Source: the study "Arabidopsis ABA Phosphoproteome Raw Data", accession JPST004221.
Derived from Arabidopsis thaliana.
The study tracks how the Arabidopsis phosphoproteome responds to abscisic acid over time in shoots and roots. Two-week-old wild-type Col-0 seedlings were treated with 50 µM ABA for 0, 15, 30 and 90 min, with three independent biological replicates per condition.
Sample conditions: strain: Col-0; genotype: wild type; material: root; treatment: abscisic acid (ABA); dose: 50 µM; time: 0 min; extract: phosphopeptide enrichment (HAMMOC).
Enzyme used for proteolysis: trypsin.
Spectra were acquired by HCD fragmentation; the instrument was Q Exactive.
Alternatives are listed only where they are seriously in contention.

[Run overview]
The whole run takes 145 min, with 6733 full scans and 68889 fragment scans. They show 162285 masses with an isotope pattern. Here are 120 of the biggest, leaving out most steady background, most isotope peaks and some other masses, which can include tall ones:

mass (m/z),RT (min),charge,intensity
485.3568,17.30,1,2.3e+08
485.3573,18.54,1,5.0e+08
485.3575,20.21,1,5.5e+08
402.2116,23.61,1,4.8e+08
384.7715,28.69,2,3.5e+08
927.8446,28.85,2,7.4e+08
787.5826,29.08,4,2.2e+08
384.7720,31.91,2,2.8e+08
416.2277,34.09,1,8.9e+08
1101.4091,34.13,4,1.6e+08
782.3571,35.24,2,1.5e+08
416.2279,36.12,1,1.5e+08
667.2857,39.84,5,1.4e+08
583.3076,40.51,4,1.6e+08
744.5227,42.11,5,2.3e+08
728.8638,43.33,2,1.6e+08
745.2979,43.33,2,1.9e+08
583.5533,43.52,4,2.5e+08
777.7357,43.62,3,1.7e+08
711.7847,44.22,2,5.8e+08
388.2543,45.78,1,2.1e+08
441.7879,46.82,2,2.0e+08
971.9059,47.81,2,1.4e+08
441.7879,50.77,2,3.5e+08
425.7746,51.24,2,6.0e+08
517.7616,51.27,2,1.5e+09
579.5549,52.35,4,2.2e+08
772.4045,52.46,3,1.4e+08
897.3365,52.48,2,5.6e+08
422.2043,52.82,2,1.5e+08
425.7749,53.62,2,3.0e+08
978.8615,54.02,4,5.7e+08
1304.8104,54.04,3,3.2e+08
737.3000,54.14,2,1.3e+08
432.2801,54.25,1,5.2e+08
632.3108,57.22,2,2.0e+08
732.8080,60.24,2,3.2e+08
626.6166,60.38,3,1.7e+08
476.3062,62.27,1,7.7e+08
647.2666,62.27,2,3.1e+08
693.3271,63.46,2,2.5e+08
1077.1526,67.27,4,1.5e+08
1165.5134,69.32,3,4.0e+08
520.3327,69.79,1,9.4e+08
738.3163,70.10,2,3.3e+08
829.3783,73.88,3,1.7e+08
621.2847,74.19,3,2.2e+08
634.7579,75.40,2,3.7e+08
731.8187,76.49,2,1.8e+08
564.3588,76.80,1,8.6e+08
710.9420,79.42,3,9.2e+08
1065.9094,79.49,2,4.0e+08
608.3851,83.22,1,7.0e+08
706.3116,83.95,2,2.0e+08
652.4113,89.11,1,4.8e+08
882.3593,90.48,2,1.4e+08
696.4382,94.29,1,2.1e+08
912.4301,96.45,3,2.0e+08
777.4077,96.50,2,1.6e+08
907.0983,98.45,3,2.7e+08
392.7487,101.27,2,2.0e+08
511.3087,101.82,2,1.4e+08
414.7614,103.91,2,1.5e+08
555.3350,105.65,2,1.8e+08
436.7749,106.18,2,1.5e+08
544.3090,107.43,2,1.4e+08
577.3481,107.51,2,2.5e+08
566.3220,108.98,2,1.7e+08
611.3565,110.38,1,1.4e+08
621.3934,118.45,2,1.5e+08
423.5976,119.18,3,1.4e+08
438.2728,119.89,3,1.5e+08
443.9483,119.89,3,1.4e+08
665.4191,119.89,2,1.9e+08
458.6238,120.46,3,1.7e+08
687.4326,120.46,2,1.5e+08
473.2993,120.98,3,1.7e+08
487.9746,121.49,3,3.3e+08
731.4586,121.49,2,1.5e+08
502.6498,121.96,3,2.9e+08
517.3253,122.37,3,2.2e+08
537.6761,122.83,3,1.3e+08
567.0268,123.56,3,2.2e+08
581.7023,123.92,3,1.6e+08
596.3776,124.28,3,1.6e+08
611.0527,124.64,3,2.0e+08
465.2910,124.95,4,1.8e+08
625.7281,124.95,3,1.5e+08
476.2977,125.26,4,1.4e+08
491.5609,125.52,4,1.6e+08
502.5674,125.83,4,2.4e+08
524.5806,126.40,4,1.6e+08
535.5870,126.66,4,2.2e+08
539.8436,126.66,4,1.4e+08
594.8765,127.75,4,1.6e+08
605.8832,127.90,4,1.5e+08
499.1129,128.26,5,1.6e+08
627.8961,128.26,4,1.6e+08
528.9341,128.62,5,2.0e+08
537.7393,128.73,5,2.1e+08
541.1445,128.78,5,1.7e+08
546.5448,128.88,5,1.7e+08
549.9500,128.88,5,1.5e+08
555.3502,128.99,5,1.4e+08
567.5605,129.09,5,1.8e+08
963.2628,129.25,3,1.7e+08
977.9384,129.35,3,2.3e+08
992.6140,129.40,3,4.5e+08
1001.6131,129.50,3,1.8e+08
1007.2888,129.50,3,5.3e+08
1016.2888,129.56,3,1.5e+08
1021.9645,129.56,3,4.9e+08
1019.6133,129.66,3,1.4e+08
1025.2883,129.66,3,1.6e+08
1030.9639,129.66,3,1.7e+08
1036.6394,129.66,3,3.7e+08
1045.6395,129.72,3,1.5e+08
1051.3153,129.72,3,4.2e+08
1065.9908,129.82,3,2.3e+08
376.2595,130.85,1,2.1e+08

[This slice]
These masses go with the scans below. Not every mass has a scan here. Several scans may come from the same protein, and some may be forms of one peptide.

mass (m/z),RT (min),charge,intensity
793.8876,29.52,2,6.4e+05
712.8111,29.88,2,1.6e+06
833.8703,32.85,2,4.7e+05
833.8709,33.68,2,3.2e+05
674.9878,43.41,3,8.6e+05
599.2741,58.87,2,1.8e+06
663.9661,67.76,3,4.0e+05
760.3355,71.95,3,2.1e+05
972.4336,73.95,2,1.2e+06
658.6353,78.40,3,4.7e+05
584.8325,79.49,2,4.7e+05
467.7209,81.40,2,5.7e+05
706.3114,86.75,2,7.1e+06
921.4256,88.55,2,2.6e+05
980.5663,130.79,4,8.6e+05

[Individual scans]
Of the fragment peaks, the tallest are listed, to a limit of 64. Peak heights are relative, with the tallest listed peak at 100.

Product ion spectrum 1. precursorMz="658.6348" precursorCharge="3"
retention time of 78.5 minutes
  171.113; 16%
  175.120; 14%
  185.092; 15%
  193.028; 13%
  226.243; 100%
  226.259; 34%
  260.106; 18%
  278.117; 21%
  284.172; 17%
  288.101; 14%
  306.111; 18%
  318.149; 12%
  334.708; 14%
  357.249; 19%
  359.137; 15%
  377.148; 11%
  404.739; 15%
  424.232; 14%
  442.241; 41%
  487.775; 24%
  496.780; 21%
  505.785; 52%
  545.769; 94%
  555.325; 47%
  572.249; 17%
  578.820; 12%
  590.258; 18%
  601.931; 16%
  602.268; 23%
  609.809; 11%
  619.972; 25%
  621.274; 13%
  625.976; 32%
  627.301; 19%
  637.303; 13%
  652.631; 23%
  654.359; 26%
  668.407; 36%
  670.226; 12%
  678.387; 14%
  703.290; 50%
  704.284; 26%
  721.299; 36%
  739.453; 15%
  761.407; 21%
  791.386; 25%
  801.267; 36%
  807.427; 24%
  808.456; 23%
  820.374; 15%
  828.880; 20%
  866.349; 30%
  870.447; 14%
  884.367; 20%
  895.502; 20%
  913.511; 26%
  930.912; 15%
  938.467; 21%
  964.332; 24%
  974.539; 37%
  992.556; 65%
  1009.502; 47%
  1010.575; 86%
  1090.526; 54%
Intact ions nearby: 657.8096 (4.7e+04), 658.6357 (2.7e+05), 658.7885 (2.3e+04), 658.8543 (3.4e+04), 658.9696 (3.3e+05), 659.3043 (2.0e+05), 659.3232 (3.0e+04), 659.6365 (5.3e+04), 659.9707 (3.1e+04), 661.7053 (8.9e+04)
Assignment: LGM[Oxidation]GTNMYPSS[Phospho]ALLGTHK
How sure: highly likely
Runners-up: LGM[Oxidation]GTNMYPS[Phospho]SALLGTHK - less likely
Too few site-determining ions to place the modification firmly.
Peak annotations under the best match: y2 284.17, y4 442.24, y5 555.33, y6 668.41, y6(2+) 334.71, y7 739.45, y10 1090.53, y10(2+) 545.77, y11(2+) 627.30, y15(2+) 828.88, y16(3+) 601.93, y17(2+) 930.91, b2 171.11, b3 318.15, b6 590.26, b7 721.30, b8 884.37, y4-H2O 424.23, y8-H3PO4 808.46, y8-H3PO4(2+) 404.74, y9-H3PO4 895.50, y10-H3PO4 992.56, y10-H3PO4(2+) 496.78, y15-NH3(2+) 820.37, b6-H2O 572.25, b7-H2O 703.29, b7-NH3 704.28, b8-H2O 866.35, p-H3PO4(3+) 625.98, p-CH4SO(3+) 637.30, p-H2O(3+) 652.63, int. PS 185.09, int. M[Oxidation]GT-H2O 288.10, int. M[Oxidation]GT 306.11, y16(3+) isotope 602.27

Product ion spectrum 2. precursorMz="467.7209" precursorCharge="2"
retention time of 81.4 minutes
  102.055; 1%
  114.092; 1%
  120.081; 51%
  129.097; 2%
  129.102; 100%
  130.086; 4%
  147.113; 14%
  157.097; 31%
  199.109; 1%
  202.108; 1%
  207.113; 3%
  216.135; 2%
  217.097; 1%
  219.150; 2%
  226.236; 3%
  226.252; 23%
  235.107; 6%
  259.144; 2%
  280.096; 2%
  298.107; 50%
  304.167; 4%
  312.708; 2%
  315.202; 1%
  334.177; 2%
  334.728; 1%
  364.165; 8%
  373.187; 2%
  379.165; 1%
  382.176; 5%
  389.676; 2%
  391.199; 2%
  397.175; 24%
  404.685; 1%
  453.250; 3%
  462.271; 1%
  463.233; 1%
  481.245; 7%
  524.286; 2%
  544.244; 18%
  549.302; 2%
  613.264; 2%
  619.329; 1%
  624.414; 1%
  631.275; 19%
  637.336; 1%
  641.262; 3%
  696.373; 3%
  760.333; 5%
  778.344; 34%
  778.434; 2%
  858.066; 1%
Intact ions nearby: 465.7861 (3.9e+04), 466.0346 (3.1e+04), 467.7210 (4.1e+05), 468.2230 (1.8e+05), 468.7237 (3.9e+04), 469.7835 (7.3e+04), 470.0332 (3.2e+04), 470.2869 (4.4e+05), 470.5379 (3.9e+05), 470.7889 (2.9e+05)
Assignment: GVFSFVC[Trioxidation]K
How sure: highly likely
Runners-up: none
Peak annotations: y1 147.11, y2 298.11, y3 397.18, y4 544.24, y5 631.28, y6 778.34, y6(2+) 389.68, b2 157.10, b3 304.17, b4 391.20, b6 637.34, y1-NH3 130.09, y2-H2O 280.10, y3-H2O 379.17, y5-H2O 613.26, y6-H2O 760.33, b4-H2O 373.19, b6-H2O 619.33, a2 129.10, int. FS-CO 207.11, int. FS-H2O 217.10, int. FS 235.11, int. VFS 334.18, int. FSF-H2O 364.17, int. FSF 382.18, int. VFSF 481.25, imm F 120.08

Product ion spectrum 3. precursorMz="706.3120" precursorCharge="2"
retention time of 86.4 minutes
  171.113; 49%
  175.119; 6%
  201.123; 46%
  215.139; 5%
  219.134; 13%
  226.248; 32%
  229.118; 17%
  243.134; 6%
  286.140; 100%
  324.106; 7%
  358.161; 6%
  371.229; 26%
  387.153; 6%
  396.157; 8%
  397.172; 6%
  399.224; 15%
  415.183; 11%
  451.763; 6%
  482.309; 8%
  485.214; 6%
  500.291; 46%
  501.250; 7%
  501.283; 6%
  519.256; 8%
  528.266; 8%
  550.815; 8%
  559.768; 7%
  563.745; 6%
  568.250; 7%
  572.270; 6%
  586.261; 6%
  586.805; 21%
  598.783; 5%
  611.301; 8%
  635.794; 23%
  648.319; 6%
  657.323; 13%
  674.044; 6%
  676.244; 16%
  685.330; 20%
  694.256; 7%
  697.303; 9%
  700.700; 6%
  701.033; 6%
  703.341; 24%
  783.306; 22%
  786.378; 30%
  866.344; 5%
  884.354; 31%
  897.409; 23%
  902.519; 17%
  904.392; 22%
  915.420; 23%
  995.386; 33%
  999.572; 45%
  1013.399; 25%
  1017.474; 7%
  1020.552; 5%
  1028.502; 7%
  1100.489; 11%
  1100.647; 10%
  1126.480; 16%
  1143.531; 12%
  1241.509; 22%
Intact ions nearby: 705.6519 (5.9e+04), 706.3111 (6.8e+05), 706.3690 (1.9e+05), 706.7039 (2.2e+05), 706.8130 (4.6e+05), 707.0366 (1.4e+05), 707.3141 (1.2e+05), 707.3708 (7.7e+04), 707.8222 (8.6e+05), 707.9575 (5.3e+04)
Assignment: GLDIETPS[Phospho]HYTV
How sure: more likely than not
Runners-up: GLDIET[Phospho]PSHYTV - less likely
Too few site-determining ions to place the modification firmly.
Peak annotations under the best match: y2 219.13, y4 519.26, y6 783.31, y7 884.35, y8 1013.40, y9 1126.48, y9(2+) 563.75, y10 1241.51, b2 171.11, b3 286.14, b4 399.22, b5 528.27, y2-H2O 201.12, y4-H2O 501.25, y6-H3PO4 685.33, y7-H3PO4 786.38, y7-H2O 866.34, y8-H3PO4 915.42, y8-H2O 995.39, y9-H3PO4 1028.50, y10-H3PO4 1143.53, y10-H3PO4(2+) 572.27, b6-H2O 611.30, b11-H3PO4(2+) 598.78, a4 371.23, p-H3PO4(2+) 657.32, p-H2O(2+) 697.30, int. IE-CO 215.14, int. LD 229.12, int. IE 243.13, int. DIE 358.16

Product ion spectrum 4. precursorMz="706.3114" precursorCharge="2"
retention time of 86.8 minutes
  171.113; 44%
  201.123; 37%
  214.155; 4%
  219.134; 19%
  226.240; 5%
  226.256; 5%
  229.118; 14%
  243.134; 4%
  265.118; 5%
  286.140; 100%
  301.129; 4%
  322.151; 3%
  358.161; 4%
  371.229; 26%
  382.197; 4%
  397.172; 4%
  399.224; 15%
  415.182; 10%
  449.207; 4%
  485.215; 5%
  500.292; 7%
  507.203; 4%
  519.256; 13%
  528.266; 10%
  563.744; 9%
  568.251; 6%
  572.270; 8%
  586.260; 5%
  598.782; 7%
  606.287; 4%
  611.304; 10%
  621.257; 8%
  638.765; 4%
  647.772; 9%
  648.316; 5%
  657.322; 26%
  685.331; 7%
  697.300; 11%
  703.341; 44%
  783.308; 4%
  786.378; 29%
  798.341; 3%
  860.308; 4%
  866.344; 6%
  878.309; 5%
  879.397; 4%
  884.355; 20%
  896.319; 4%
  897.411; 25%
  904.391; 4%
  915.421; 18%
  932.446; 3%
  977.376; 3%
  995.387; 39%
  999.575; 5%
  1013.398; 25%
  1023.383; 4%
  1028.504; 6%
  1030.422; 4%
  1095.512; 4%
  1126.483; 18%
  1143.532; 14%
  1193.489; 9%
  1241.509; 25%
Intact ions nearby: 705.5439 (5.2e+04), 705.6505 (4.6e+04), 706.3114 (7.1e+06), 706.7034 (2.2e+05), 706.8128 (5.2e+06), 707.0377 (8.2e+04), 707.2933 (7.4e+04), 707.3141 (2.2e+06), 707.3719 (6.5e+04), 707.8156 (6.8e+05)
Assignment: GLDIET[Phospho]PSHYTV
How sure: almost certain
Runners-up: none
Peak annotations: y2 219.13, y3 382.20, y4 519.26, y5 606.29, y6 703.34, y7 884.36, y8 1013.40, y8(2+) 507.20, y9 1126.48, y9(2+) 563.74, y10 1241.51, y10(2+) 621.26, b2 171.11, b3 286.14, b4 399.22, b5 528.27, b9 1030.42, b10 1193.49, b11(2+) 647.77, y2-H2O 201.12, y6-H2O 685.33, y7-H3PO4 786.38, y7-H2O 866.34, y8-H3PO4 915.42, y8-H2O 995.39, y9-H3PO4 1028.50, y10-H3PO4 1143.53, y10-H3PO4(2+) 572.27, b6-H3PO4 611.30, b9-H3PO4 932.45, b10-H3PO4 1095.51, b11-H3PO4(2+) 598.78, b11-H2O(2+) 638.77, a4 371.23, p-H3PO4(2+) 657.32, p-H2O(2+) 697.30, int. LD 229.12, int. IE 243.13, int. YT 265.12, int. HY 301.13, int. PSH 322.15, int. DIE 358.16, int. PSHY 485.22, int. PSHYT 586.26

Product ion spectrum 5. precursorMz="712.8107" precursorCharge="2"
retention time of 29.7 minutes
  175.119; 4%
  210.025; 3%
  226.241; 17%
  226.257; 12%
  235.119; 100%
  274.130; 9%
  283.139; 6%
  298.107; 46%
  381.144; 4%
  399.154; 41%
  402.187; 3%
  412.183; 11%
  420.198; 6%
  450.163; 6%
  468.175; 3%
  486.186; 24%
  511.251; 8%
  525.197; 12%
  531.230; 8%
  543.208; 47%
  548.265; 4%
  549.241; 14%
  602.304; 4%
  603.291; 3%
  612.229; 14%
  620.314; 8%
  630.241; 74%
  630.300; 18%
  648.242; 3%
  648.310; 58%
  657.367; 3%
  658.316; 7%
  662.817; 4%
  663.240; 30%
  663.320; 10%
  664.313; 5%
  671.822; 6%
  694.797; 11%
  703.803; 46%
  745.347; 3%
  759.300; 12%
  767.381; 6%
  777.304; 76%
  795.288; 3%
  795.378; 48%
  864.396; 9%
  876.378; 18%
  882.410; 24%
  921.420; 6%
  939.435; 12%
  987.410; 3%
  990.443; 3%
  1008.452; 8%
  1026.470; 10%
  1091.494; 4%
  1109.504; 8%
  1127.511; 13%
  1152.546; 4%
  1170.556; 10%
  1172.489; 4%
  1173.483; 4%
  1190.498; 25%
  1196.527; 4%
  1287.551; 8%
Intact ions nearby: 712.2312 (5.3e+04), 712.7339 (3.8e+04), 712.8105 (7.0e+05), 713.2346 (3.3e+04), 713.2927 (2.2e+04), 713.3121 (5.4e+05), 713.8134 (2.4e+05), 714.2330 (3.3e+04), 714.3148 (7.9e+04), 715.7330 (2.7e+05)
Assignment: HPGQEVFSGSTC[Trioxidation]K
How sure: highly likely
Runners-up: none
Peak annotations: y2 298.11, y3 399.15, y4 486.19, y5 543.21, y6 630.24, y7 777.30, y8 876.38, y11 1190.50, y12 1287.55, b2 235.12, b4 420.20, b5 549.24, b6 648.31, b7 795.38, b8 882.41, b9 939.44, b10 1026.47, b11 1127.51, y3-H2O 381.14, y4-H2O 468.18, y5-H2O 525.20, y6-H2O 612.23, y7-H2O 759.30, y9-H2O 987.41, y11-H2O 1172.49, y11-NH3 1173.48, b3-H2O 274.13, b4-H2O 402.19, b5-H2O 531.23, b6-H2O 630.30, b8-H2O 864.40, b9-H2O 921.42, b10-H2O 1008.45, b11-H2O 1109.50, a6 620.31, a7 767.38, p-H2O(2+) 703.80, int. PGQ 283.14, int. PGQE 412.18, int. PGQEV 511.25, int. PGQEVF 658.32

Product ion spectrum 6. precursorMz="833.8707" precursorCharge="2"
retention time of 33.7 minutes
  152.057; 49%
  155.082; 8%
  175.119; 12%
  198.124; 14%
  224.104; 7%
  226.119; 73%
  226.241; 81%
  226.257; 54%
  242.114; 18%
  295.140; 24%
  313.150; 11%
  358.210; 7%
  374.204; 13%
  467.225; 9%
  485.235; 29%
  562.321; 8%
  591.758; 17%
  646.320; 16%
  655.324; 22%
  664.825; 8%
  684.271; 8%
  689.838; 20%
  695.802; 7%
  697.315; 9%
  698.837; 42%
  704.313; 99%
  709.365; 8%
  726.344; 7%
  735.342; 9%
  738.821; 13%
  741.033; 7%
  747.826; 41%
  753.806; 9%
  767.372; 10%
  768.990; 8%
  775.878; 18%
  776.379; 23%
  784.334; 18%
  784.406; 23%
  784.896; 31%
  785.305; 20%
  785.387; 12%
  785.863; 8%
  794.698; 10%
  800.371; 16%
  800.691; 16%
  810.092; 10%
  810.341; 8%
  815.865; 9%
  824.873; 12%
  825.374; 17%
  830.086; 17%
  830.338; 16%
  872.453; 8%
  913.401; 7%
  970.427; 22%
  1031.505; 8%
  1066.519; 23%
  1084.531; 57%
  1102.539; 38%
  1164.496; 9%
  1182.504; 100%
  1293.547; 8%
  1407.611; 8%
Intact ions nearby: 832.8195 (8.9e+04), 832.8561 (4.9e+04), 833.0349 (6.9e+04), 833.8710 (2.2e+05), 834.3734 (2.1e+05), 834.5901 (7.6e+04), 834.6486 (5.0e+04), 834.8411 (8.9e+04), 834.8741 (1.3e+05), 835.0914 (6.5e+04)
Assignment: ATSPQPDGPSS[Phospho]TGGSLK
How sure: about even
Runners-up: ATSPQPDGPS[Phospho]STGGSLK - less likely; ATSPQPDGPSSTGGS[Phospho]LK - less likely
Too few site-determining ions to place the modification firmly.
Peak annotations under the best match: y6 562.32, y9 913.40, y10 970.43, y12 1182.50, y12(2+) 591.76, y14 1407.61, y14(2+) 704.31, y15(2+) 747.83, b5 485.24, b7 697.32, y10-H3PO4 872.45, y12-H3PO4 1084.53, y12-H2O 1164.50, y13-NH3 1293.55, y14-H3PO4(2+) 655.32, y14-NH3(2+) 695.80, y15-H3PO4(2+) 698.84, y15-H2O(2+) 738.82, b2-H2O 155.08, b3-H2O 242.11, b5-H2O 467.23, p-H2O(2+) 824.87, int. PQ-CO 198.12, int. PQ 226.12, int. SPQ-H2O 295.14, int. SPQ 313.15, p-H2O(2+) isotope 825.37

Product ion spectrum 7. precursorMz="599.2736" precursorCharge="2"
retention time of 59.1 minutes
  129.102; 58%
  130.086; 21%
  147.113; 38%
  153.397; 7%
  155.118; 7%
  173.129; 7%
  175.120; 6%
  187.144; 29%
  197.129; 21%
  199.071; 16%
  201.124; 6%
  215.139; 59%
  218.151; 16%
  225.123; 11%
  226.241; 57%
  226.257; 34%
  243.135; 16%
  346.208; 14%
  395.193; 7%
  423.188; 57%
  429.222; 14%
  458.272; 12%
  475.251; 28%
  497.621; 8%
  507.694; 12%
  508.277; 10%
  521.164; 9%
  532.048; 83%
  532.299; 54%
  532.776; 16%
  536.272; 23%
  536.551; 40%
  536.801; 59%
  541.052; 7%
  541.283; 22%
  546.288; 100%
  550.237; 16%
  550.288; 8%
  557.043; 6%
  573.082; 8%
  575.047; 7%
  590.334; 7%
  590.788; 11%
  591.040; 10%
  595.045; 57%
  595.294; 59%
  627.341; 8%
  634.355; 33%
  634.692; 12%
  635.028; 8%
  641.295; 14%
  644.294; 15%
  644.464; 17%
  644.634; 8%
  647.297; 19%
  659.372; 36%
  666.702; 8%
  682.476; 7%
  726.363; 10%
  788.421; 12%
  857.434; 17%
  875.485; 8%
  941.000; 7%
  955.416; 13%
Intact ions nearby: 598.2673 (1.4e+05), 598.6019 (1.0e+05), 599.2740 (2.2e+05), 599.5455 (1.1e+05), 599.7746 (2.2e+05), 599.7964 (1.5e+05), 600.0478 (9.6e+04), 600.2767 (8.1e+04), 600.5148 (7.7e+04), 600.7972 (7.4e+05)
Assignment: ELS[Phospho]EIAEQAK
How sure: almost certain
Runners-up: none
Peak annotations: y1 147.11, y2 218.15, y3 346.21, y4 475.25, y5 546.29, y6 659.37, y7 788.42, y8 955.42, b2 243.14, y1-H2O 129.10, y1-NH3 130.09, y2-NH3 201.12, y8-H3PO4 857.43, y8-H3PO4(2+) 429.22, b2-H2O 225.12, b4-H2O 521.16, a2 215.14, p-H3PO4(2+) 550.29

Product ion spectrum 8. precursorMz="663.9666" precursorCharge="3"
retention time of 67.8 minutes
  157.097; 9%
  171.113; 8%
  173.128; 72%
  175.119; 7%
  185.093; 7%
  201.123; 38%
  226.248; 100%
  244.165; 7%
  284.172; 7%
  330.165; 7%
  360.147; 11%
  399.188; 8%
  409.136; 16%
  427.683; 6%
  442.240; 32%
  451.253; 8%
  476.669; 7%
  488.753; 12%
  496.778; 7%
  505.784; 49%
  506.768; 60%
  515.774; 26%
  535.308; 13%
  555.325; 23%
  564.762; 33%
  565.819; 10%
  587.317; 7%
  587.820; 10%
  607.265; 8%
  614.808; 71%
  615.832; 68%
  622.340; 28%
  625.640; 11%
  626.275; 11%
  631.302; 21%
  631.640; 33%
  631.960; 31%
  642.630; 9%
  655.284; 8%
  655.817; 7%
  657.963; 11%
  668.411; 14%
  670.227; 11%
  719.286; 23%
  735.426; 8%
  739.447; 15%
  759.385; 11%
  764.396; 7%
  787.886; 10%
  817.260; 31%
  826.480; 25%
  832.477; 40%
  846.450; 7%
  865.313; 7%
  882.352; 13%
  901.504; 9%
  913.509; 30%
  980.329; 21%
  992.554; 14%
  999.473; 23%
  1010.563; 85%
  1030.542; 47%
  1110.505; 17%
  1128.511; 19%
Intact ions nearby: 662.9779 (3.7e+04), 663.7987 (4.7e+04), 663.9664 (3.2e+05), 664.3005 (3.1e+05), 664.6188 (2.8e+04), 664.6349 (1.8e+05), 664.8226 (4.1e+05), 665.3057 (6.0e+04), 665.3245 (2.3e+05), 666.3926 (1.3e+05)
Compared with scan 1, the neutral mass is about 16.00 Da heavier. Recurring here: scan 1's b2, y2, y4, y5, y6 and y7. Moved by the same mass, divided by the ion's charge: that scan's y16(3+) to 607.27.
Assignment: LGM[Oxidation]GT[Phospho]NM[Oxidation]YPSSALLGTHK
How sure: almost certain
Runners-up: none
Peak annotations: y2 284.17, y4 442.24, y5 555.33, y6 668.41, y7 739.45, y8 826.48, y9 913.51, y10 1010.56, y10(2+) 505.78, y11(2+) 587.32, y16(3+) 607.27, y17(3+) 626.28, b2 171.11, b6 670.23, b7 817.26, b8 980.33, y10-H2O 992.55, y10-H2O(2+) 496.78, y15-H3PO4(2+) 787.89, b7-H3PO4 719.29, b8-H3PO4 882.35, p-H3PO4(3+) 631.30, p-CH4SO(3+) 642.63, p-H2O(3+) 657.96, p-H3PO4(3+) isotope 631.64

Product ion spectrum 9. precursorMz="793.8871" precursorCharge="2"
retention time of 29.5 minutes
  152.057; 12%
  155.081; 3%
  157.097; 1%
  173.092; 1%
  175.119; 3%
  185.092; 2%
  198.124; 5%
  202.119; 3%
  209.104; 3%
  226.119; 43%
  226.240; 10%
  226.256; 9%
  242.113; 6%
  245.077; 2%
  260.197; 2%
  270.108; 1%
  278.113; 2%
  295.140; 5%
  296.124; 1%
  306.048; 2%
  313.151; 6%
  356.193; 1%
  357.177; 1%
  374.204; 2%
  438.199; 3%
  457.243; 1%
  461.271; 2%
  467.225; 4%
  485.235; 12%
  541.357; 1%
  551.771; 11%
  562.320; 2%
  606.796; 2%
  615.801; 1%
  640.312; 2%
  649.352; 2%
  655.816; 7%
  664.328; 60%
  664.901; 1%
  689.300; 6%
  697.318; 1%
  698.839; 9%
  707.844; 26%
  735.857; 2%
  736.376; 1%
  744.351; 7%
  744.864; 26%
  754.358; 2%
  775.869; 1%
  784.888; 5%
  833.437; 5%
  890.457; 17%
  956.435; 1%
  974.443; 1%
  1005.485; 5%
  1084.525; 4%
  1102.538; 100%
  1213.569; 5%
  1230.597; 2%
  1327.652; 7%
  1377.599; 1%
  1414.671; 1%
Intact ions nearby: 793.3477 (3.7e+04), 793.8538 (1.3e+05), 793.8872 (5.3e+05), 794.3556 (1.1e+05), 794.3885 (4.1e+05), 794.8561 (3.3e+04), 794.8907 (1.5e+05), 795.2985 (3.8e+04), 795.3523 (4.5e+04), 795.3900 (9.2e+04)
Assignment: ATSPQPDGPSSTGGSLK
How sure: almost certain
Runners-up: none
Peak annotations: y2 260.20, y5 461.27, y6 562.32, y7 649.35, y8 736.38, y9 833.44, y10 890.46, y11 1005.49, y12 1102.54, y12(2+) 551.77, y13 1230.60, y13(2+) 615.80, y14 1327.65, y14(2+) 664.33, y15 1414.67, y15(2+) 707.84, b2 173.09, b4 357.18, b5 485.24, b7 697.32, y12-H2O 1084.53, y13-NH3 1213.57, y13-H2O(2+) 606.80, y14-NH3(2+) 655.82, y15-H2O(2+) 698.84, b2-H2O 155.08, b3-H2O 242.11, b5-H2O 467.23, a5 457.24, p-H2O(2+) 784.89, int. SP-CO 157.10, int. SP 185.09, int. PQ-CO 198.12, int. PQ 226.12, int. PDG 270.11, int. SPQ-H2O 295.14, int. SPQ 313.15, int. PQPD 438.20

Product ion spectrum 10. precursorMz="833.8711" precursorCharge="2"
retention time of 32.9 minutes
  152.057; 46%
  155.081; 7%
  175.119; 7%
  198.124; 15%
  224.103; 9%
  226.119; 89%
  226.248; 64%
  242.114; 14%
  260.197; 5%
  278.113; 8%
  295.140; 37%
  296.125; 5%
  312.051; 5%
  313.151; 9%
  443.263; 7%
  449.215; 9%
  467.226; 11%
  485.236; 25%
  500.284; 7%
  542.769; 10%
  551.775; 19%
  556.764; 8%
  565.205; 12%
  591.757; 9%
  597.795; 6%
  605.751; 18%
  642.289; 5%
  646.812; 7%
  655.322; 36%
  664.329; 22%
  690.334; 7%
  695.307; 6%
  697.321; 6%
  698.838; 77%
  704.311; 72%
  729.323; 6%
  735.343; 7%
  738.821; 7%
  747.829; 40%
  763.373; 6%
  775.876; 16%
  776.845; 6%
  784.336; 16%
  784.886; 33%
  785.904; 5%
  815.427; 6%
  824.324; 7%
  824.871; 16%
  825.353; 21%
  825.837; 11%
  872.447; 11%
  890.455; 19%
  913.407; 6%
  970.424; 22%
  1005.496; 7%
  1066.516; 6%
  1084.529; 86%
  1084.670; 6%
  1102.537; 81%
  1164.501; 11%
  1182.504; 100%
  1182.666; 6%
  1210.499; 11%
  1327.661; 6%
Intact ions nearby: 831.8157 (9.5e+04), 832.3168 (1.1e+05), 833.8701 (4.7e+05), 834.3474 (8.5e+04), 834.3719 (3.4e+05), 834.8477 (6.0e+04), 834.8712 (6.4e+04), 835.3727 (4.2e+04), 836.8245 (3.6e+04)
Against scan 9, this peptide measures about 79.97 Da heavier. The peaks in common include that scan's b5, b7 and y2. Moved by the same mass: that scan's y6 to 642.29, y7 to 729.32, y9 to 913.41, y10 to 970.42, y12 to 1182.50.
Assignment: ATSPQPDGPSSTGGS[Phospho]LK
How sure: highly likely
Runners-up: ATSPQPDGPSST[Phospho]GGSLK - less likely
Too few site-determining ions to place the modification firmly.
Peak annotations under the best match: y2 260.20, y6 642.29, y7 729.32, y9 913.41, y10 970.42, y12 1182.50, y12(2+) 591.76, y14(2+) 704.31, y15(2+) 747.83, b5 485.24, b7 697.32, y5-H3PO4 443.26, y9-H3PO4 815.43, y10-H3PO4 872.45, y12-H3PO4 1084.53, y12-H2O 1164.50, y12-H3PO4(2+) 542.77, y14-H3PO4(2+) 655.32, y14-H2O(2+) 695.31, y15-H3PO4(2+) 698.84, y15-H2O(2+) 738.82, b2-H2O 155.08, b3-H2O 242.11, b5-H2O 467.23, p-H3PO4(2+) 784.89, p-H2O(2+) 824.87, p-NH3(2+) 825.35, int. PQ-CO 198.12, int. PQ 226.12, int. SPQ-H2O 295.14, int. SPQ 313.15

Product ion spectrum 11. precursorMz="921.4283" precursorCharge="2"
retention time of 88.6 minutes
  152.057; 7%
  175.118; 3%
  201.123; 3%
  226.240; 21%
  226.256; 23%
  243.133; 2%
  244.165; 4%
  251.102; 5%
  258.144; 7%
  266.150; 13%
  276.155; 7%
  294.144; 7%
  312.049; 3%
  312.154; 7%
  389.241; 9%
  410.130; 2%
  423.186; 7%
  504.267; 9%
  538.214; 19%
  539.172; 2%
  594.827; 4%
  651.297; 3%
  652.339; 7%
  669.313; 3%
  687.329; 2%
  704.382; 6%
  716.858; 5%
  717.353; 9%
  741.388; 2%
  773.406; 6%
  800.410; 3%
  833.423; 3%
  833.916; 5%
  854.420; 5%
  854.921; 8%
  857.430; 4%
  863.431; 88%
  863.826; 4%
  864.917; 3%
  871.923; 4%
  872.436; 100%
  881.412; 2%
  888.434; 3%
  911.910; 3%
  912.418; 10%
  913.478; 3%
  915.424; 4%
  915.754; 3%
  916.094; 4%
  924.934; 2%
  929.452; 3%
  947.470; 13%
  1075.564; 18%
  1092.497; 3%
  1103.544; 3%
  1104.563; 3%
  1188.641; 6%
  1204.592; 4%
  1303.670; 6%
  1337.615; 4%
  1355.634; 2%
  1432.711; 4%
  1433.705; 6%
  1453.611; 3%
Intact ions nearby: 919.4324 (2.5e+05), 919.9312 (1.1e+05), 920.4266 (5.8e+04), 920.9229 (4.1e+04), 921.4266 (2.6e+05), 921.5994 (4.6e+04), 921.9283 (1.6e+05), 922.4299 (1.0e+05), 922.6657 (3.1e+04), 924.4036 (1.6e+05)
Assignment: [Acetyl]-S[Phospho]SLEDIKNETVDLEK
How sure: about even
Runners-up: [Acetyl]-SS[Phospho]LEDIKNETVDLEK - about even
Too few site-determining ions to place the modification firmly.
Peak annotations under the best match: y2 276.16, y3 389.24, y4 504.27, y6 704.38, y7 833.42, y8 947.47, y9 1075.56, y10 1188.64, y10(2+) 594.83, y11 1303.67, y11(2+) 652.34, y12 1432.71, y12(2+) 716.86, y13(2+) 773.41, b3 410.13, b4 539.17, b12 1453.61, y2-H2O 258.14, y8-H2O 929.45, b3-H3PO4 312.15, b6-H3PO4 669.31, b12-H3PO4 1355.63, p-H3PO4(2+) 872.44, p-H2O(2+) 912.42, int. SL 201.12, int. LE 243.13, y12 isotope 1433.71

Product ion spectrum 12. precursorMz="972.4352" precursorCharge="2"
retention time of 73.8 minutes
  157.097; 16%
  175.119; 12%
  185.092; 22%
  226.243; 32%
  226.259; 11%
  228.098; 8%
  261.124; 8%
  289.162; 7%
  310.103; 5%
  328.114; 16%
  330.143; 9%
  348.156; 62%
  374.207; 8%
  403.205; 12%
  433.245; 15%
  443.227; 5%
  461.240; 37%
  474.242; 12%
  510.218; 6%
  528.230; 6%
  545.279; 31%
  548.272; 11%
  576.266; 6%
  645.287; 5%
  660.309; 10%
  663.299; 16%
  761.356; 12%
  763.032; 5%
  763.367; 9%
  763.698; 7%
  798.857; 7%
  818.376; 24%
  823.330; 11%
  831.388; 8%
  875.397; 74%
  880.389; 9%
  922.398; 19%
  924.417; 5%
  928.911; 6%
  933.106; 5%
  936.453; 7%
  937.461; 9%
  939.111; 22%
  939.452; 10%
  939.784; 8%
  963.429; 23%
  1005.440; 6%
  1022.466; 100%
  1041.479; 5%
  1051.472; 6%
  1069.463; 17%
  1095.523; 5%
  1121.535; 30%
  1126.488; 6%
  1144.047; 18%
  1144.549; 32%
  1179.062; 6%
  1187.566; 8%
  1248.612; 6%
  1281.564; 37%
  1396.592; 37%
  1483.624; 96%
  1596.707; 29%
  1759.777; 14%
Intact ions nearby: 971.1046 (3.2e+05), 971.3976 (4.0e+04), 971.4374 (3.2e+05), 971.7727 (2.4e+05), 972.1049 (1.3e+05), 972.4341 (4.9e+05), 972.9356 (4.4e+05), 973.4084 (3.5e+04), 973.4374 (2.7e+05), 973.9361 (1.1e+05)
Assignment: SPYLSDC[Carbamidomethyl]VFGGTDAANNR
How sure: almost certain
Runners-up: none
Peak annotations: y1 175.12, y2 289.16, y3 403.21, y4 474.24, y5 545.28, y6 660.31, y7 761.36, y8 818.38, y9 875.40, y10 1022.47, y11 1121.54, y12 1281.56, y13 1396.59, y14 1483.62, y15 1596.71, y15(2+) 798.86, y16 1759.78, y16(2+) 880.39, y17(2+) 928.91, b2 185.09, b3 348.16, b4 461.24, b5 548.27, b6 663.30, b7 823.33, b8 922.40, b9 1069.46, b10 1126.49, y10-NH3 1005.44, b3-H2O 330.14, b4-H2O 443.23, b6-H2O 645.29, a2 157.10, a4 433.25, p-H2O(2+) 963.43, int. PY 261.12, int. PYL 374.21, int. PYLSD 576.27

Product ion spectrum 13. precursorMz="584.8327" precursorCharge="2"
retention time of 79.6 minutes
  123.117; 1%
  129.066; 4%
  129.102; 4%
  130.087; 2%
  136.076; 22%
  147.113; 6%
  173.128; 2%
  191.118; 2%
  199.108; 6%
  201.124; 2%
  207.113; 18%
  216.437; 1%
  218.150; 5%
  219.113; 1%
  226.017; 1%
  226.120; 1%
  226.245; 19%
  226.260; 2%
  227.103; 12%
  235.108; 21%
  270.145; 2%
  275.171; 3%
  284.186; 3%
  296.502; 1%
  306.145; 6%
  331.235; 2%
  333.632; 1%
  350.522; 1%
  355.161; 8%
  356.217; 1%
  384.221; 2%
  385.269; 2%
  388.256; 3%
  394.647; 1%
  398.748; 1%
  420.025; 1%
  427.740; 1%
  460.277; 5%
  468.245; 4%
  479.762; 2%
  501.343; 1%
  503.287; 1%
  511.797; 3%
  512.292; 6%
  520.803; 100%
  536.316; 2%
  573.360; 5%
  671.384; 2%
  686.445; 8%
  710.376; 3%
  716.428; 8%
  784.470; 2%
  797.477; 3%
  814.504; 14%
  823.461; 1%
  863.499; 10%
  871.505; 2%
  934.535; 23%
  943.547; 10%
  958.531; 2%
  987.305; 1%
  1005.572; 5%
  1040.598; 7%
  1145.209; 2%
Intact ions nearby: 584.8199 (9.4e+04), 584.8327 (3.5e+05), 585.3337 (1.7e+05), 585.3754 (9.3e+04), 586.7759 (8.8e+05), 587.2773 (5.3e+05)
Assignment: GAPEQILELAK
How sure: almost certain
Runners-up: none
Peak annotations: y1 147.11, y2 218.15, y3 331.24, y4 460.28, y5 573.36, y6 686.45, y7 814.50, y8 943.55, y9 1040.60, y9(2+) 520.80, b2 129.07, b3 226.12, b4 355.16, y1-H2O 129.10, y1-NH3 130.09, y2-NH3 201.12, y7-NH3 797.48, y7-H2O(2+) 398.75, y9-H2O(2+) 511.80, y9-NH3(2+) 512.29, int. PE-CO 199.11, int. PE 227.10, int. ILE 356.22, int. PEQI 468.25, int. PEQILE 710.38

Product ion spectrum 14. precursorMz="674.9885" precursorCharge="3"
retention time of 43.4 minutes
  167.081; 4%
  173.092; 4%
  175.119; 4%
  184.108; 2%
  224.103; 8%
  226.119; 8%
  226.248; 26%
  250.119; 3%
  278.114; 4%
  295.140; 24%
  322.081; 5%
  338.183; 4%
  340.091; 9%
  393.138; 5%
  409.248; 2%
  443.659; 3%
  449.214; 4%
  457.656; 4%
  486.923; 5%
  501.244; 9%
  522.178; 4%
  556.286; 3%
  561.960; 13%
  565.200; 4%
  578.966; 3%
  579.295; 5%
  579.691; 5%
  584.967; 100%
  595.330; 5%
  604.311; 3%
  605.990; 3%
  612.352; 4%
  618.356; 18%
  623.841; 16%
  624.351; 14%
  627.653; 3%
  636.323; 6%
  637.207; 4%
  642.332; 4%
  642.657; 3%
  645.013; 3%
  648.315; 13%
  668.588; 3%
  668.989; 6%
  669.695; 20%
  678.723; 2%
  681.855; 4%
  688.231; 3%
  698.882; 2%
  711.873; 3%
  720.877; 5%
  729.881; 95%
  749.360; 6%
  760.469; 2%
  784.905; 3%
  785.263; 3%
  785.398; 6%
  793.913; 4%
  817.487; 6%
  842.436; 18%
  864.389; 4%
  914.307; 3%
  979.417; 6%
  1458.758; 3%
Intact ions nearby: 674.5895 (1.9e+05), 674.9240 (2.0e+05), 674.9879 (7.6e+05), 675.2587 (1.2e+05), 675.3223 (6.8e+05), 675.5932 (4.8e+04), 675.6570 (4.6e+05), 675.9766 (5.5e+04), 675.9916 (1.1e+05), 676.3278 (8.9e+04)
Assignment: ATS[Phospho]PQPDGPSSTGGSLKSLR
How sure: highly likely
Runners-up: none
Peak annotations: y1 175.12, y7 760.47, y8 817.49, y8(2+) 409.25, y12(2+) 595.33, y13(2+) 623.84, y15 1458.76, y15(2+) 729.88, y16(2+) 793.91, y17(2+) 842.44, y17(3+) 561.96, b2 173.09, b3 340.09, b5 565.20, y15-H2O(2+) 720.88, y16-H2O(2+) 784.91, y16-NH3(2+) 785.40, b3-H2O 322.08, p-H3PO4(3+) 642.33, p-H2O(3+) 668.99

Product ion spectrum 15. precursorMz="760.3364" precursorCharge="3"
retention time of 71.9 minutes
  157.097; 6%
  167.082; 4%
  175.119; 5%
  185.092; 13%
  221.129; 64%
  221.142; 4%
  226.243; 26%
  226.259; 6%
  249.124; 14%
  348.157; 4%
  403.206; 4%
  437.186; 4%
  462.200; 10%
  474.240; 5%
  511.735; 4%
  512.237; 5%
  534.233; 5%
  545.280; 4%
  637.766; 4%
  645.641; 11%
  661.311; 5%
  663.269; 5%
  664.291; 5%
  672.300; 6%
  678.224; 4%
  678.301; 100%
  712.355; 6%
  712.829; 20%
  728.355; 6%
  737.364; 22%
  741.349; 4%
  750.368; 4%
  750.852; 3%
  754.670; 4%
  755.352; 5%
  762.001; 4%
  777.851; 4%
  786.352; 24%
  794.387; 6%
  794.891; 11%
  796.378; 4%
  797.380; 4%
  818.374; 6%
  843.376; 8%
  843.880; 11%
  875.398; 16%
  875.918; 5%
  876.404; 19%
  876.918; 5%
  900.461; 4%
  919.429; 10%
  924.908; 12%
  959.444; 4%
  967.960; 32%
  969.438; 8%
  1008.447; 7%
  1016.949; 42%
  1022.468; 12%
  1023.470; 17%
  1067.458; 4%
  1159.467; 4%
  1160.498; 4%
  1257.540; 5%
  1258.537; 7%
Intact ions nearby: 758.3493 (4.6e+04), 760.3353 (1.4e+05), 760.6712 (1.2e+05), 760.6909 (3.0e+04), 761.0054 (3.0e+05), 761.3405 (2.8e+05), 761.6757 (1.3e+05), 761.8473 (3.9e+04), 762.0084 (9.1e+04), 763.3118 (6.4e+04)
Compared with scan 12, this peptide measures about 335.13 Da heavier. The peaks in common include that scan's y1, y3, y4, y5, y8, y9 and y10. Moved by the same mass: scan 12's b4 to 796.38 (b6 here), b8 to 1257.54 (b10 here).
Assignment: VRS[Phospho]PYLSDC[Carbamidomethyl]VFGGTDAANNR
How sure: more likely than not
Runners-up: VRSPYLS[Phospho]DC[Carbamidomethyl]VFGGTDAANNR - less likely; VRSPY[Phospho]LSDC[Carbamidomethyl]VFGGTDAANNR - less likely
Too few site-determining ions to place the modification firmly.
Peak annotations under the best match: y1 175.12, y3 403.21, y4 474.24, y5 545.28, y8 818.37, y9 875.40, y10 1022.47, y10(2+) 511.74, b6 796.38, b10 1257.54, b8-H3PO4 900.46, p-NH3(3+) 754.67, b10 isotope 1258.54

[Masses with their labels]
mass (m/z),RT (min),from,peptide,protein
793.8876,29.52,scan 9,ATSPQPDGPSSTGGSLK,DRP2B
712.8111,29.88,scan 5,HPGQEVFSGSTC[Trioxidation]K,AHA2 (or a close relative)
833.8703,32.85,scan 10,ATSPQPDGPSSTGGS[Phospho]LK (site uncertain),DRP2B
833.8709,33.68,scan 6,ATSPQPDGPSS[Phospho]TGGSLK (site uncertain),DRP2B
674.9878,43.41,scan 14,ATS[Phospho]PQPDGPSSTGGSLKSLR,DRP2B
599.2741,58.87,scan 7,ELS[Phospho]EIAEQAK,AHA2 (or a close relative)
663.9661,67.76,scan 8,LGM[Oxidation]GT[Phospho]NM[Oxidation]YPSSALLGTHK,AHA2
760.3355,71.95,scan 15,VRS[Phospho]PYLSDC[Carbamidomethyl]VFGGTDAANNR (site uncertain),AD domain-containing protein (A0A178WHV7)
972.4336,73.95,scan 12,SPYLSDC[Carbamidomethyl]VFGGTDAANNR,AD domain-containing protein (A0A178WHV7)
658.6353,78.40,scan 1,LGM[Oxidation]GTNMYPSS[Phospho]ALLGTHK (site uncertain),AHA2
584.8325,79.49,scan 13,GAPEQILELAK,AHA2
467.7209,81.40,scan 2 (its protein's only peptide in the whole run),GVFSFVC[Trioxidation]K,RPP3B (rests on one peptide)
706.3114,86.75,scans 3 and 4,GLDIET[Phospho]PSHYTV,AHA2
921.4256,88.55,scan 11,[Acetyl]-S[Phospho]SLEDIKNETVDLEK (site uncertain),AHA2
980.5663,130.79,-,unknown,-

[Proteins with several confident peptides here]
- Scans 1, 3, 4, 5, 7, 8, 11 and 13: 6 peptides of ATPase 2, plasma membrane-type (AHA2, P19456). These scans cover residues 2-16, 191-203, 424-434, 525-542, 902-911 and 937-948 of its 948 residues. 2 of the peptides could also come from a close relative.
- Scans 6, 9, 10 and 14: 2 peptides of Dynamin-2B (DRP2B, Q9LQ55). These scans cover residues 531-550 of its 920 residues.
- Scans 12 and 15: 2 peptides of AD domain-containing protein (At1g24050, A0A178WHV7). These scans cover residues 152-171 of its 188 residues.